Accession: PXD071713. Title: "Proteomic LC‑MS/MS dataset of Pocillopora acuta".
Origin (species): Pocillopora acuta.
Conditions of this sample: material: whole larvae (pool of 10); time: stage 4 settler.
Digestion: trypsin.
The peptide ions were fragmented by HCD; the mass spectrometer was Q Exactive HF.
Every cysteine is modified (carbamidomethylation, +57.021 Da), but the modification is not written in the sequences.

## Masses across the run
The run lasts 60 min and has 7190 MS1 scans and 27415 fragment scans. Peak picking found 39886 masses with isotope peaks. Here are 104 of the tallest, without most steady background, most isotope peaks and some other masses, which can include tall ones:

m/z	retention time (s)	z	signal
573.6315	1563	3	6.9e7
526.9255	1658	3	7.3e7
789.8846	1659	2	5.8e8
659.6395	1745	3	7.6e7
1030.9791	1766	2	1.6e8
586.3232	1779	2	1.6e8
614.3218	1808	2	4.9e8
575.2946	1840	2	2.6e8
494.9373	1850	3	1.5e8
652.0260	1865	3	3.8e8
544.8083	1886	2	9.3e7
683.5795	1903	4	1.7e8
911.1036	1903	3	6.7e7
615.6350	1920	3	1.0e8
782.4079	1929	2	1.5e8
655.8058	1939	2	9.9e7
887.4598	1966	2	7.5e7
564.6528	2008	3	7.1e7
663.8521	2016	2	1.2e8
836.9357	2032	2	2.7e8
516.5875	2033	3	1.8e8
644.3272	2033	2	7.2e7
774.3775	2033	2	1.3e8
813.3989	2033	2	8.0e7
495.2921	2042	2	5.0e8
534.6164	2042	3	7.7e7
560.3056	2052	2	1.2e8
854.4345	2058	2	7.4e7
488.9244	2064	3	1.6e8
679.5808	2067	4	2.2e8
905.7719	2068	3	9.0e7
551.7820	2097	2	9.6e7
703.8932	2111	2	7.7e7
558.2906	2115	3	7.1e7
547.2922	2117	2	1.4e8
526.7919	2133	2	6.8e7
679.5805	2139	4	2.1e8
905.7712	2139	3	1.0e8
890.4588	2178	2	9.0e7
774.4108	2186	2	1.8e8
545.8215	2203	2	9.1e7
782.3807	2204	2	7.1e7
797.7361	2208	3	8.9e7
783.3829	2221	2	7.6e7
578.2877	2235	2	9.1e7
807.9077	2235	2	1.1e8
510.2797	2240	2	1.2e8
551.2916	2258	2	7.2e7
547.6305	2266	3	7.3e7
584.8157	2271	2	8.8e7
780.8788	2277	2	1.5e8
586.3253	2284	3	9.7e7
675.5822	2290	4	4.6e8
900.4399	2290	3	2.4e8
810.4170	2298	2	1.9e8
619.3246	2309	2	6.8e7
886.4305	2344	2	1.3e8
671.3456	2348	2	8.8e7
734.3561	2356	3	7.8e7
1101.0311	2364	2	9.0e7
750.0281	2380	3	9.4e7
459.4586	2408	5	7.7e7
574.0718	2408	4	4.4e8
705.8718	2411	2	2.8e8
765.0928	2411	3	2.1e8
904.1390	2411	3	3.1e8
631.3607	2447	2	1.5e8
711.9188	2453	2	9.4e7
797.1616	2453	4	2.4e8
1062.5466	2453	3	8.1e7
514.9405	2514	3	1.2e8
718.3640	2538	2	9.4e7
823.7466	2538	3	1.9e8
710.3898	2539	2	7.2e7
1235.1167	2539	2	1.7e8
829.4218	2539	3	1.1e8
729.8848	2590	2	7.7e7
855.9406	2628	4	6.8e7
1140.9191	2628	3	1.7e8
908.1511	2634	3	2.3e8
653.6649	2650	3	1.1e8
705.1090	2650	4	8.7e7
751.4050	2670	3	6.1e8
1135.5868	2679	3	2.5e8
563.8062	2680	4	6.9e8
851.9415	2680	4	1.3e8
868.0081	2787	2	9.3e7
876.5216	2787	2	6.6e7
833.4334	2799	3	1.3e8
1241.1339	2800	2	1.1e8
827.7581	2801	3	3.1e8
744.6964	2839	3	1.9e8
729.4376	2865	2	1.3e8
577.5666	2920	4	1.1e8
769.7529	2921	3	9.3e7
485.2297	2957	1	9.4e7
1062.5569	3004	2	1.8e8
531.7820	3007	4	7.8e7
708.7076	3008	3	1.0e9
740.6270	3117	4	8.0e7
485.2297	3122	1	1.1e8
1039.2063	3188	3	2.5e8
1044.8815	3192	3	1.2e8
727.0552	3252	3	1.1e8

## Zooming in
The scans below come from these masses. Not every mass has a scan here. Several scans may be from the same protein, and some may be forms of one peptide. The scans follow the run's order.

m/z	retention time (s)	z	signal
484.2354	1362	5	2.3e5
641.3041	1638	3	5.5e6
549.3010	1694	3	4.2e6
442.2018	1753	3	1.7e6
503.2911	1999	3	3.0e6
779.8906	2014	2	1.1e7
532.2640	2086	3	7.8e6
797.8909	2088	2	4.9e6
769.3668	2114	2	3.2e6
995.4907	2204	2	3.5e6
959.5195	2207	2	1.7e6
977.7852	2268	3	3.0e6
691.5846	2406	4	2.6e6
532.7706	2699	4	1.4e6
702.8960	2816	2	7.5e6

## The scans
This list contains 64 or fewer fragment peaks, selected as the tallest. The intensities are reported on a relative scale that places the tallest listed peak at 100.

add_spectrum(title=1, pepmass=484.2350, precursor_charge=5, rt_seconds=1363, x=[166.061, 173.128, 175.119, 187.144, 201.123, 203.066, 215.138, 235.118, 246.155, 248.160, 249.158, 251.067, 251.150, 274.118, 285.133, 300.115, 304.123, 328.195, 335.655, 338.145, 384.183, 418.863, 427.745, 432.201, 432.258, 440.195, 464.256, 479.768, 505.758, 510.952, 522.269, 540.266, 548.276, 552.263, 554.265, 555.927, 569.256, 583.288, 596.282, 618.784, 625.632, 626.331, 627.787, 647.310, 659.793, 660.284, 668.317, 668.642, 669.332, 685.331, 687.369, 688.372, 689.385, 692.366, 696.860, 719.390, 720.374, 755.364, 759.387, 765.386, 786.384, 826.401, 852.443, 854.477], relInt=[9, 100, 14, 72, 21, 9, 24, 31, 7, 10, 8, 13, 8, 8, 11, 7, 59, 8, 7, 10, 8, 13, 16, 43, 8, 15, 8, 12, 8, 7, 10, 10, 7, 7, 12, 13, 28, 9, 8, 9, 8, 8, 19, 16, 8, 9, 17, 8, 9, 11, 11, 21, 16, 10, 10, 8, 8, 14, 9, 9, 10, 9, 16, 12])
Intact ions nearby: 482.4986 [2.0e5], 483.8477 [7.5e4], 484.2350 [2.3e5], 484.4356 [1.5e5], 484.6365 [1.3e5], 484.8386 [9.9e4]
ID: TVTLEAHPHLPM(ox)TM(ox)ASVHPCR (90%)
Marked peaks: 173.128 -> a2, 432.201 -> y3, 569.256 -> y4, 201.123 -> b2, 627.787 -> y11-CH4SO 2+, 668.317 -> y5, 440.195 -> y11 3+, 175.119 -> y1, 755.364 -> y6, 555.927 -> y14 3+, 285.133 -> y4 2+, 338.145 -> internal-EAH, 826.401 -> y7, 659.793 -> y11 2+

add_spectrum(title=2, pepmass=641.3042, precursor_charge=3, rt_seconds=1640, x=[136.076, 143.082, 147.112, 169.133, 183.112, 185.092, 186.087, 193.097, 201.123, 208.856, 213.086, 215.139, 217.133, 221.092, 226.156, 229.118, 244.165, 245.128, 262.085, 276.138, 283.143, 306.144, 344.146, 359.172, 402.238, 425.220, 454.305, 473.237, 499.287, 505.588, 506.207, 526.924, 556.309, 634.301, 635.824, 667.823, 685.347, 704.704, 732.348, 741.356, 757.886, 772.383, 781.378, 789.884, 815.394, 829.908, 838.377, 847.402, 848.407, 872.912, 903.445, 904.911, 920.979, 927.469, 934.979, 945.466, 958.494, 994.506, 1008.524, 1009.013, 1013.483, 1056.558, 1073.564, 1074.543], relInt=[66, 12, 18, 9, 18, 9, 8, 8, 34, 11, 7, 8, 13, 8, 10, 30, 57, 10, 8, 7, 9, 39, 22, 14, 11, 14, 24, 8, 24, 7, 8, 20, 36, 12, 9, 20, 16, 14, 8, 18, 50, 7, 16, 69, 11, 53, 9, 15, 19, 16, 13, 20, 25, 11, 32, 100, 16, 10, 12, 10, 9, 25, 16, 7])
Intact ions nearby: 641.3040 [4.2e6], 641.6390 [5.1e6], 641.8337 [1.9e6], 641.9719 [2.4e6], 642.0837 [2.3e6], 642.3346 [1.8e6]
ID: IDDPFNM(ox)KPYEGPPGTK (99%)
Marked peaks: 945.466 -> y9, 789.884 -> y14 2+, 136.076 -> immonium Y, 757.886 -> y14-CH4SO 2+, 556.309 -> y6, 201.123 -> a2, 229.118 -> b2, 499.287 -> y5, 344.146 -> b3, 667.823 -> y12 2+, 526.924 -> y14 3+, 904.911 -> y16 2+, 848.407 -> y8, 741.356 -> y13 2+, 147.112 -> y1, 781.378 -> y14-NH3 2+, 1073.564 -> y10, 872.912 -> y16-CH4SO 2+, 685.347 -> y7, 847.402 -> y15 2+, 359.172 -> internal-PFN, 217.133 -> internal-PF-CO, 634.301 -> internal-PFNM(ox)K, 402.238 -> y4, 815.394 -> y15-CH4SO 2+, 245.128 -> internal-PF, 226.156 -> internal-KP, 185.092 -> internal-DP-CO, 635.824 -> y12-CH4SO 2+, 732.348 -> y13-H2O 2+, 506.207 -> internal-PFNM(ox), 473.237 -> y9 2+, 262.085 -> internal-NM(ox), 276.138 -> internal-M(ox)K, 213.086 -> internal-DP

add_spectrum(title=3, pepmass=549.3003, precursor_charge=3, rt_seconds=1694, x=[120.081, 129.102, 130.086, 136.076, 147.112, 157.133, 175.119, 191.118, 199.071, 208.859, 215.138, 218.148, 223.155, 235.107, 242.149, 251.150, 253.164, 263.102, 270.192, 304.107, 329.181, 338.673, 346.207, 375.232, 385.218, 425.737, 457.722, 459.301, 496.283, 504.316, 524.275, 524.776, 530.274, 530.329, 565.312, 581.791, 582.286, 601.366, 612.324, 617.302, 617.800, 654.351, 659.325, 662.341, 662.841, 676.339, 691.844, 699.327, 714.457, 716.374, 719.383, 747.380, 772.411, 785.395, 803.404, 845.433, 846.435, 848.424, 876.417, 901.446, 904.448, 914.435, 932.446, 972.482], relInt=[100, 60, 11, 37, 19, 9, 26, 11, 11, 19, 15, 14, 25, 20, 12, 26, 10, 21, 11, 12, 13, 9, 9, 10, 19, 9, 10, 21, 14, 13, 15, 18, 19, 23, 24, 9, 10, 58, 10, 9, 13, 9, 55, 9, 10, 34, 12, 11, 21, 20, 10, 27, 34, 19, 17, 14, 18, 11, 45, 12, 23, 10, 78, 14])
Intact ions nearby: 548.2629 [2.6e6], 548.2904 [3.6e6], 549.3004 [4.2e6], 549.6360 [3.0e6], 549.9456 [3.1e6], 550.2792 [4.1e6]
ID: IRPEYGSELAALQAK (99%)
Marked peaks: 932.446 -> b8, 129.102 -> y1-H2O, 601.366 -> y6, 136.076 -> immonium Y, 175.119 -> b3-H2O 2+, 530.329 -> y5, 904.448 -> a8, 714.457 -> y7, 716.374 -> b6, 785.395 -> b7-H2O, 147.112 -> y1, 803.404 -> b7, 218.148 -> y2, 496.283 -> b4, 329.181 -> y3-NH3, 130.086 -> y1-NH3, 270.192 -> b2, 457.722 -> b8-H2O 2+, 253.164 -> b2-NH3, 914.435 -> b8-H2O, 346.207 -> y3
Another precursor seems to contribute: RLDYQAEIEAFHR [z=3] - 385.218 -> b3, 659.325 -> y5, 676.339 -> b5, 747.380 -> b6, 772.411 -> y6, 876.417 -> b7, 901.446 -> y7, 972.482 -> y8

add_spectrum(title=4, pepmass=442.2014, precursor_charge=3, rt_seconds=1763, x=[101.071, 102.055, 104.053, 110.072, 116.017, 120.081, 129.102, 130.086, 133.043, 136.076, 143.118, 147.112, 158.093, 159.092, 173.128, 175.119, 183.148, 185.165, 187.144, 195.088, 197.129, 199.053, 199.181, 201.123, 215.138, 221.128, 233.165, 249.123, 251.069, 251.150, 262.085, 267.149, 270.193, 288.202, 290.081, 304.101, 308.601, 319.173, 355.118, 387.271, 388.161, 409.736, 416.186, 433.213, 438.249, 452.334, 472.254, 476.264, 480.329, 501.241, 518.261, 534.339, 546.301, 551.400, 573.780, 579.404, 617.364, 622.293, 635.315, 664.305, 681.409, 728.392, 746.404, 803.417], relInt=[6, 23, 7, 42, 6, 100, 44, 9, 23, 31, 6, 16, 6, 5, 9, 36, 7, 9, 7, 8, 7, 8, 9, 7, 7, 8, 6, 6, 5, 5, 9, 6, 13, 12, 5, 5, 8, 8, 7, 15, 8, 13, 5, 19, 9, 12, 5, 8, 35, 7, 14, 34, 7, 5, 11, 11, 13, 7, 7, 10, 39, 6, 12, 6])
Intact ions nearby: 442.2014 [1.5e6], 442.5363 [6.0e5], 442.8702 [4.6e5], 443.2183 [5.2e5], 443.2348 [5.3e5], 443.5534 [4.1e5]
ID: CECGHFFVLR (99%)
Marked peaks: 120.081 -> immonium F, 110.072 -> immonium H, 681.409 -> y5, 175.119 -> y1, 534.339 -> y4, 102.055 -> immonium E, 133.043 -> a1, 387.271 -> y3, 518.261 -> y8 2+, 409.736 -> y6 2+, 270.193 -> y2-H2O, 288.202 -> y2, 573.780 -> y9-H2O 2+, 262.085 -> a2, 438.249 -> y7 2+, 195.088 -> internal-GH, 355.118 -> internal-CGH, 158.093 -> y1-NH3, 290.081 -> b2

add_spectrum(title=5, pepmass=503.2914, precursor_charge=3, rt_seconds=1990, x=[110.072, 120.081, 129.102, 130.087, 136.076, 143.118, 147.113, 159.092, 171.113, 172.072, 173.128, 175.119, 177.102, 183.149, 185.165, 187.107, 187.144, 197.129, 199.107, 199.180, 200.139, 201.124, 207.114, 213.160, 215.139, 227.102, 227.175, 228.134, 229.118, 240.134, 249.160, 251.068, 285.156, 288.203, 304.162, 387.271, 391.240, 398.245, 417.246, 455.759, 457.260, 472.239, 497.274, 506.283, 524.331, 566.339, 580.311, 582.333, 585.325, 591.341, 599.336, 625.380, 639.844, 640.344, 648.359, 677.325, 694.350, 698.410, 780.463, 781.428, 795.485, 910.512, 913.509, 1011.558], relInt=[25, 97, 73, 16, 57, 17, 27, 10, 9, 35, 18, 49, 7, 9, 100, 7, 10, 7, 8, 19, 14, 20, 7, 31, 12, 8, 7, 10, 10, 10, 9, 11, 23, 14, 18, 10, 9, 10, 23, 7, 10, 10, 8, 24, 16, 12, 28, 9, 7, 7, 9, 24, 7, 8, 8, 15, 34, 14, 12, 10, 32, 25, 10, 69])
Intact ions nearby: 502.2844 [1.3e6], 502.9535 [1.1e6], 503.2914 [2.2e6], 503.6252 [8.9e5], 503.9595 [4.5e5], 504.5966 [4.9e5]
ID: LVNGITDGLTHVIR (99%)
Marked peaks: 185.165 -> a2, 1011.558 -> y9, 175.119 -> y1, 795.485 -> y7, 213.160 -> b2, 910.512 -> y8, 110.072 -> immonium H, 625.380 -> y5, 506.283 -> y9 2+, 285.156 -> internal-NGI, 524.331 -> y4, 288.203 -> y2, 398.245 -> y7 2+, 387.271 -> y3, 582.333 -> y11-H2O 2+, 648.359 -> y12 2+, 640.344 -> y12-NH3 2+ 13C, 497.274 -> y9-H2O 2+, 591.341 -> y11 2+, 639.844 -> y12-NH3 2+, 455.759 -> y8 2+

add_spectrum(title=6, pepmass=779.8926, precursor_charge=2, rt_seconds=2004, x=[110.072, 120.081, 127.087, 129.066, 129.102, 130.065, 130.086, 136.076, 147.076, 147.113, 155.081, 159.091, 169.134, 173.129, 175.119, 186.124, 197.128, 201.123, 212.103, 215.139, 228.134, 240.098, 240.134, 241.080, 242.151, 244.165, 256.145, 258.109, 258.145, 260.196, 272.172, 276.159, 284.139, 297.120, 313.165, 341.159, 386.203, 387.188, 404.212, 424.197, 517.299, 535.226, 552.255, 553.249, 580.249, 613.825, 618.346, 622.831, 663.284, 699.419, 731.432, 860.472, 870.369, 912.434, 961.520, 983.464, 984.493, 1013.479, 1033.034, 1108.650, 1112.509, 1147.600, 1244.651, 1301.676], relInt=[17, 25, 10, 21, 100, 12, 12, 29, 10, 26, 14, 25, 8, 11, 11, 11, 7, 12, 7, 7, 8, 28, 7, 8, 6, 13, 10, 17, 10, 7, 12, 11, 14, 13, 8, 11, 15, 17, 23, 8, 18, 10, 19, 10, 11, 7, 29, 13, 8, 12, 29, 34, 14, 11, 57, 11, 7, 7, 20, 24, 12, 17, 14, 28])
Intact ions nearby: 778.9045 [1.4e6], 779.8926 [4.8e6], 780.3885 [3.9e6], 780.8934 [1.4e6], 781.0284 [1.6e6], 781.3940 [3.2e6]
ID: EQGPWTELTIQEK (99%)
Marked peaks: 129.102 -> y1-H2O, 961.520 -> y8, 860.472 -> y7, 618.346 -> y5, 731.432 -> y6, 240.098 -> b2-H2O, 1301.676 -> y11, 147.113 -> y1, 159.091 -> immonium W, 404.212 -> y3, 517.299 -> y4, 258.109 -> b2, 387.188 -> y3-NH3, 1147.600 -> y9, 386.203 -> y3-H2O, 155.081 -> internal-GP, 1244.651 -> y10, 284.139 -> internal-PW, 297.120 -> b3-H2O, 622.831 -> y10 2+, 130.086 -> y1-NH3, 276.159 -> y2, 580.249 -> b5-H2O, 341.159 -> internal-GPW, 258.145 -> y2-H2O, 256.145 -> internal-PW-CO, 127.087 -> internal-GP-CO, 241.080 -> b2-NH3, 197.128 -> internal-LT-H2O, 215.139 -> internal-LT, 613.825 -> y10-H2O 2+, 242.151 -> internal-IQ

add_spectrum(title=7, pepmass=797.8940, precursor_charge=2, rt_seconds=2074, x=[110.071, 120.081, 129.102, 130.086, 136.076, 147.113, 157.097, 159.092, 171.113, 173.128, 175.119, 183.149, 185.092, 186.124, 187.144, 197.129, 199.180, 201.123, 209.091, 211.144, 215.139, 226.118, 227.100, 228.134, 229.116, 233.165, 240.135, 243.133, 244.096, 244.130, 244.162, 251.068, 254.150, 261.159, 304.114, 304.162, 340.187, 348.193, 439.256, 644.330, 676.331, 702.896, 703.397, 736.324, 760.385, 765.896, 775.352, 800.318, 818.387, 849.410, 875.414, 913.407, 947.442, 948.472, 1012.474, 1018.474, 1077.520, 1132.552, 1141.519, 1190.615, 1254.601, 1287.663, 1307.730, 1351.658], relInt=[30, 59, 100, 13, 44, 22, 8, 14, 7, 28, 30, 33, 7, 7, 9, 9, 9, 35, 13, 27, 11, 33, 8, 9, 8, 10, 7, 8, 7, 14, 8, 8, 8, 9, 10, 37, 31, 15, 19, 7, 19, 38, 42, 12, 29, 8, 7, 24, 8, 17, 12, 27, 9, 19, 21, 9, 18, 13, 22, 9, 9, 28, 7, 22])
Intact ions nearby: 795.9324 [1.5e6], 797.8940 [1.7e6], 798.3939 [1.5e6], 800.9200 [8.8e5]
ID: DKPLEVLSM(ox)FDER (99%)
Marked peaks: 120.081 -> immonium F, 304.162 -> y2, 226.118 -> b2-H2O, 340.187 -> internal-PLE, 175.119 -> y1, 1287.663 -> y11-CH4SO, 913.407 -> y7, 800.318 -> y6, 1351.658 -> y11, 1141.519 -> y9, 1012.474 -> y8, 948.472 -> y8-CH4SO, 676.331 -> y11 2+, 439.256 -> internal-PLEV, 1077.520 -> y9-CH4SO, 849.410 -> y7-CH4SO, 244.130 -> b2, 736.324 -> y6-CH4SO, 1254.601 -> y10, 227.100 -> b2-NH3, 765.896 -> parent-CH4SO 2+, 644.330 -> y11-CH4SO 2+

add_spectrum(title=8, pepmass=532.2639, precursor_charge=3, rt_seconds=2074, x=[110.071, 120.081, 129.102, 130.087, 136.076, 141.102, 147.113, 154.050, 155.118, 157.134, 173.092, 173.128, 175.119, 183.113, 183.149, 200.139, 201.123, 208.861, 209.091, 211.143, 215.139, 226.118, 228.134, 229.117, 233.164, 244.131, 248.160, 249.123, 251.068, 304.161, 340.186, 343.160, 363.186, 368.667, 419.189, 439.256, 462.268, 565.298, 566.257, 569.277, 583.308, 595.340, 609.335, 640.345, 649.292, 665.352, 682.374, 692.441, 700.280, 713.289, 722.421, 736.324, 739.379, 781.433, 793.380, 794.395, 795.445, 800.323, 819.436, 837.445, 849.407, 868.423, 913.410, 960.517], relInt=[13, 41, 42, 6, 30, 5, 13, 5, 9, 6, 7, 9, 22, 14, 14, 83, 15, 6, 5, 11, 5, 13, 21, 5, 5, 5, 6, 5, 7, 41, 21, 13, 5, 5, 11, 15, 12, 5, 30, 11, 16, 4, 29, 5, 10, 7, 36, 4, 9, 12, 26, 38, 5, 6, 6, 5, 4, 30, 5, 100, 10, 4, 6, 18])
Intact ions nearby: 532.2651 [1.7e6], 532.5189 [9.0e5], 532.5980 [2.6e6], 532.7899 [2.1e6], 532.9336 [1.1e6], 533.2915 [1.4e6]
The same neutral mass as scan 7, in a different charge state and at about the same time. Recurring here: that scan's b2, y1, y2, y6 and y7.
ID: DKPLEVLSM(ox)FDER (99%)
Marked peaks: 304.161 -> y2, 120.081 -> immonium F, 736.324 -> y6-CH4SO, 682.374 -> b6, 566.257 -> y4, 800.323 -> y6, 175.119 -> y1, 340.186 -> internal-PLE, 583.308 -> b5, 439.256 -> internal-PLEV, 226.118 -> b2-H2O, 713.289 -> y5, 419.189 -> y3, 649.292 -> y5-CH4SO, 849.407 -> y7-CH4SO, 665.352 -> b6-NH3, 913.410 -> y7, 244.131 -> b2, 565.298 -> b5-H2O
Another precursor seems to contribute: NIDLFTSVR [z=2] - 228.134 -> b2, 343.160 -> b3, 462.268 -> y4, 609.335 -> y5, 722.421 -> y6, 837.445 -> y7

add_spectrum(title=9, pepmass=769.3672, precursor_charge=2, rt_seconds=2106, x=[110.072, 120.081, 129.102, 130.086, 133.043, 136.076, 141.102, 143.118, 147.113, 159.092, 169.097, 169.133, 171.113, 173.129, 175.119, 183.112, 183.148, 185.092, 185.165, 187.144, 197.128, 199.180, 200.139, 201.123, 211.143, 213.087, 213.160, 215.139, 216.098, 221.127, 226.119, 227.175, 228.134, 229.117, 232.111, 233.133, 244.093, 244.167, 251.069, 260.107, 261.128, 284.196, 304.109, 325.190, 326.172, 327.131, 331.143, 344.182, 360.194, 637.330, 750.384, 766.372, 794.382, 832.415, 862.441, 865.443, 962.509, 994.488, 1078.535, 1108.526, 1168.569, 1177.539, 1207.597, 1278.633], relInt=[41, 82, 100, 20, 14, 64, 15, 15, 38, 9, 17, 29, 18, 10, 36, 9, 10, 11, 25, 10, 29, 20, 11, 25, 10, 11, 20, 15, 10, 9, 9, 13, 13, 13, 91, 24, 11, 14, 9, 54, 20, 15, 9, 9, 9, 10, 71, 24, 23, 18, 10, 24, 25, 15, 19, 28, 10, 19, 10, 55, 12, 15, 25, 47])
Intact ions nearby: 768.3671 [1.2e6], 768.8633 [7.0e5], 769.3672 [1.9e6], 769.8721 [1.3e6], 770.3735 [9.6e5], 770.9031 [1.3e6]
ID: CVAVNEVESFVER (99%)
Marked peaks: 232.111 -> a2, 120.081 -> immonium F, 331.143 -> b3, 1108.526 -> y9, 260.107 -> b2, 1278.633 -> y11, 175.119 -> y1, 865.443 -> y7, 1207.597 -> y10, 766.372 -> y6, 994.488 -> y8, 637.330 -> y5, 133.043 -> a1

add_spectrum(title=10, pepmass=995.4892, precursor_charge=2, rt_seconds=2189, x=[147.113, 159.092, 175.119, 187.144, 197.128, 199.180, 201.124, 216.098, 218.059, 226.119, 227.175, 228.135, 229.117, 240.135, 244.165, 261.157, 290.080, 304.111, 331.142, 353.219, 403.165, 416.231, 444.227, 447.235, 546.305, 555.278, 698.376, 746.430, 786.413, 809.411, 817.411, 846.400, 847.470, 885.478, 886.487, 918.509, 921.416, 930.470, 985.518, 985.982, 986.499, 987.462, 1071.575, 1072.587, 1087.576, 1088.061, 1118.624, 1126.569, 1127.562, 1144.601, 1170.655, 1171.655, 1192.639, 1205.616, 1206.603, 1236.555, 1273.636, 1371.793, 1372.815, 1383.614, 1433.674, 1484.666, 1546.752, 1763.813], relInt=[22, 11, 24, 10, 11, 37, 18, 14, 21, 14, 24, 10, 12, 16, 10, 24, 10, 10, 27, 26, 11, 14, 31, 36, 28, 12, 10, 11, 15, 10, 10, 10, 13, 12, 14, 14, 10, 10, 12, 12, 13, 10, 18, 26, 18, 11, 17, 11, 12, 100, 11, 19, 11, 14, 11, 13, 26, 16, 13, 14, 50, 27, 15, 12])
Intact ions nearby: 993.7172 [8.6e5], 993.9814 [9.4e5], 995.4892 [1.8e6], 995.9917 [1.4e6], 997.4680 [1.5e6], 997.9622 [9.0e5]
ID: IIGCICEPEATSIVWNK (99%)
Marked peaks: 1144.601 -> y10, 1433.674 -> y12, 199.180 -> a2, 447.235 -> y3, 444.227 -> b4, 546.305 -> y4, 331.142 -> internal-IGC, 1273.636 -> y11, 261.157 -> y2, 227.175 -> b2, 147.113 -> y1, 218.059 -> internal-GC, 201.124 -> internal-SI, 1546.752 -> y13, 416.231 -> a4, 918.509 -> y8, 847.470 -> y7, 986.499 -> parent-H2O 2+, 1763.813 -> y15, 1127.562 -> y10-NH3, 746.430 -> y6, 403.165 -> internal-ICE, 159.092 -> immonium W, 290.080 -> internal-CE

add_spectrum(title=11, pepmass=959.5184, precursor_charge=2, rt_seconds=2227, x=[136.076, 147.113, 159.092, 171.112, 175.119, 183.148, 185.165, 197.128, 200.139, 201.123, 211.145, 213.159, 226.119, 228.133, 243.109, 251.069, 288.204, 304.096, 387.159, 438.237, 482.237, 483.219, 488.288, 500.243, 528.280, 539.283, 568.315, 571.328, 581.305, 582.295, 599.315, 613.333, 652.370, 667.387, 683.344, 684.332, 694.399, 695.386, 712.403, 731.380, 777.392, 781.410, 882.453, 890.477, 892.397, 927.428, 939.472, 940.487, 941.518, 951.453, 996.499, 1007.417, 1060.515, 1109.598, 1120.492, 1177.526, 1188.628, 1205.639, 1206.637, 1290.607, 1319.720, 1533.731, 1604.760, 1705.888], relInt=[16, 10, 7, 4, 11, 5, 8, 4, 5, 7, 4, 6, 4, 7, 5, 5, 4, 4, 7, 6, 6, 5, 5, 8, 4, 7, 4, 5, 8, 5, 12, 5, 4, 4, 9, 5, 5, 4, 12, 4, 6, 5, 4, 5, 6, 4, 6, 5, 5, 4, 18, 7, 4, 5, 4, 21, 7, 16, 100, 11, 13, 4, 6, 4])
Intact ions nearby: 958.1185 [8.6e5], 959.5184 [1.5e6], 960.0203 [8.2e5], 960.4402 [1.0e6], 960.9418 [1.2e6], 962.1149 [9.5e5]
ID: VLSGGGQLPLGGTEITSGFK (99%)
Marked peaks: 1206.637 -> y12, 996.499 -> y10, 1319.720 -> y13, 599.315 -> b7, 712.403 -> b8, 147.113 -> y1, 185.165 -> a2, 581.305 -> b7-H2O, 228.133 -> internal-LGG, 539.283 -> y5, 1188.628 -> y12-H2O, 201.123 -> internal-LS, 213.159 -> b2, 939.472 -> y9, 438.237 -> y4, 1109.598 -> y11, 582.295 -> b7-NH3, 781.410 -> y7, 183.148 -> internal-LP-CO, 694.399 -> b8-H2O, 243.109 -> internal-GGQ, 171.112 -> internal-LG, 652.370 -> y6, 882.453 -> y8, 1705.888 -> y18, 211.145 -> internal-LP

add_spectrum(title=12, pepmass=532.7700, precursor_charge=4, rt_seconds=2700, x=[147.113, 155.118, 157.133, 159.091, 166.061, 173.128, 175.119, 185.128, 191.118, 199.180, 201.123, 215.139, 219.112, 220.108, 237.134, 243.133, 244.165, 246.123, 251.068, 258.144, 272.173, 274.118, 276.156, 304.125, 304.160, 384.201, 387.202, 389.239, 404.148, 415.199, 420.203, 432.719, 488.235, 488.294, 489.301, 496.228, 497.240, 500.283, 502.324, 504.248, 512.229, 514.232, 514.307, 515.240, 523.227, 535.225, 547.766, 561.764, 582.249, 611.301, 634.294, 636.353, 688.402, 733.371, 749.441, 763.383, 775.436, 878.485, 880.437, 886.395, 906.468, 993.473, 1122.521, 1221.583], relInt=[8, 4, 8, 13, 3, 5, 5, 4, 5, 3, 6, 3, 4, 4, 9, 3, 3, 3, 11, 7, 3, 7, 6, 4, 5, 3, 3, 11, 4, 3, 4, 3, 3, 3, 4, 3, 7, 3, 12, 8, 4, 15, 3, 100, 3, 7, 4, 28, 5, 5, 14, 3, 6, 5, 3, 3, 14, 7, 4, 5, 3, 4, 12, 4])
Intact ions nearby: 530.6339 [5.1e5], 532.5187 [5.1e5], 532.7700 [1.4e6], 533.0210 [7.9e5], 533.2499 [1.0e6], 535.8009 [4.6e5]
ID: VHFLHETEEVMSWILEK picked at isotope +1 (90%)
Marked peaks: 561.764 -> b9 2+, 775.436 -> y6, 159.091 -> immonium W, 502.324 -> y4, 1122.521 -> b9, 389.239 -> y3, 237.134 -> b2, 147.113 -> y1, 497.240 -> b8 2+, 258.144 -> y2-H2O, 276.156 -> y2, 688.402 -> y5, 611.301 -> b10 2+, 1221.583 -> b10, 993.473 -> b8, 500.283 -> internal-SWIL, 387.202 -> internal-SWI, 763.383 -> b6, 906.468 -> y7, 432.719 -> b7 2+, 488.235 -> b8-H2O 2+, 384.201 -> b3

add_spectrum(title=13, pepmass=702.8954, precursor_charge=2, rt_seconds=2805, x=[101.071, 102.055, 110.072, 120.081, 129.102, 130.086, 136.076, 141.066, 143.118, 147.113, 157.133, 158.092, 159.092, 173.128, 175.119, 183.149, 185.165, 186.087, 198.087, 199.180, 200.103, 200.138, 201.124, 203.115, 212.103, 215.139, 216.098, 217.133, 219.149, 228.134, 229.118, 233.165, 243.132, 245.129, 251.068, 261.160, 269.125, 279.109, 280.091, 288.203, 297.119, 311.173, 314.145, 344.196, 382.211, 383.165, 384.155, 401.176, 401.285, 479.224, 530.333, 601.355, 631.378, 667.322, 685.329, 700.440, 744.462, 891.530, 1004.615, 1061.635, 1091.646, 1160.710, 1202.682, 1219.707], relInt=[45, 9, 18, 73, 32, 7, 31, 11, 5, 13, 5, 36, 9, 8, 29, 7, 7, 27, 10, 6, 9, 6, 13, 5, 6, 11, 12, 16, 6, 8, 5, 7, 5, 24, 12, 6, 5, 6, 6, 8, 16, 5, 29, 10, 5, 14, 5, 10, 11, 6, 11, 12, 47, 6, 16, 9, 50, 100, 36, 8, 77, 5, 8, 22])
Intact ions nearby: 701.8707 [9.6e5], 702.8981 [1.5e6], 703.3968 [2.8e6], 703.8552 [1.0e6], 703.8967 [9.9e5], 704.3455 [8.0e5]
ID: NAQSLFITELLR (99%)
Marked peaks: 891.530 -> y7, 1091.646 -> y9, 120.081 -> immonium F, 744.462 -> y6, 631.378 -> y5, 101.071 -> immonium Q, 1004.615 -> y8, 158.092 -> a2, 175.119 -> y1, 314.145 -> b3, 186.087 -> b2, 1219.707 -> y10, 297.119 -> b3-NH3, 383.165 -> b4-H2O, 201.124 -> internal-SL, 216.098 -> internal-QS, 601.355 -> y10-H2O 2+, 401.285 -> y3, 215.139 -> internal-IT, 530.333 -> y4, 401.176 -> b4, 198.087 -> internal-QS-H2O, 200.103 -> internal-AQ, 102.055 -> immonium E, 288.203 -> y2, 173.128 -> internal-SL-CO, 1202.682 -> y10-NH3, 233.165 -> internal-LF-CO, 261.160 -> internal-LF, 384.155 -> b4-NH3, 243.132 -> internal-EL

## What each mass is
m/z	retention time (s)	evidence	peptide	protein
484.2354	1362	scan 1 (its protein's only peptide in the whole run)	TVTLEAHPHLPM(ox)TM(ox)ASVHPCR	Ubiquitin-like-conjugating enzyme ATG3 (A0AAU9WMH9) (rests on one peptide)
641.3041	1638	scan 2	IDDPFNM(ox)KPYEGPPGTK	Uncharacterized protein (A0AAU9WDZ7)
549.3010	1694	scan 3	IRPEYGSELAALQAK	Cytochrome c oxidase subunit 4 (A0A3M6UTE7)
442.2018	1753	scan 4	CECGHFFVLR	Uncharacterized protein (A0AAU9WDZ7)
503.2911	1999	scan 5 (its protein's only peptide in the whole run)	LVNGITDGLTHVIR	cysteine desulfurase (A0A3M6U6P5) (rests on one peptide)
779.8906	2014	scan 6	EQGPWTELTIQEK	Cytochrome c oxidase subunit 4 (A0A3M6UTE7)
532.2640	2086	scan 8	DKPLEVLSM(ox)FDER	Uncharacterized protein (A0AAU9WDZ7)
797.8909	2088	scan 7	DKPLEVLSM(ox)FDER	Uncharacterized protein (A0AAU9WDZ7)
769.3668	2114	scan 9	CVAVNEVESFVER	Malate dehydrogenase (A0AAU9WII0)
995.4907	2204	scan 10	IIGCICEPEATSIVWNK	Uncharacterized protein (A0AAU9WDZ7)
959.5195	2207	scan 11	VLSGGGQLPLGGTEITSGFK	Malate dehydrogenase (A0AAU9WII0)
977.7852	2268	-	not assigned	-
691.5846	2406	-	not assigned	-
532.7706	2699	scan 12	VHFLHETEEVMSWILEK picked at isotope +1	Spectrin alpha chain (A0AAU9XBG0)
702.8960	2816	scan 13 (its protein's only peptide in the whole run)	NAQSLFITELLR	4Fe-4S ferredoxin-type domain-containing protein (A0A3M6UIX2) (rests on one peptide)

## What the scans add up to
- Scans 2, 4, 7, 8 and 10: 4 peptides of Uncharacterized protein (PMEA_00004039, A0AAU9WDZ7, Pocillopora meandrina). These scans cover residues 70-116 and 125-134 of its 150 residues.
- Scans 3 and 6: 2 peptides of Cytochrome c oxidase subunit 4 (pdam_00002402, A0A3M6UTE7, Pocillopora damicornis). These scans cover residues 51-78 of its 161 residues.
- Scans 9 and 11: 2 peptides of Malate dehydrogenase (PMEA_00006901, A0AAU9WII0, Pocillopora meandrina). These scans cover residues 33-45 and 245-264 of its 384 residues.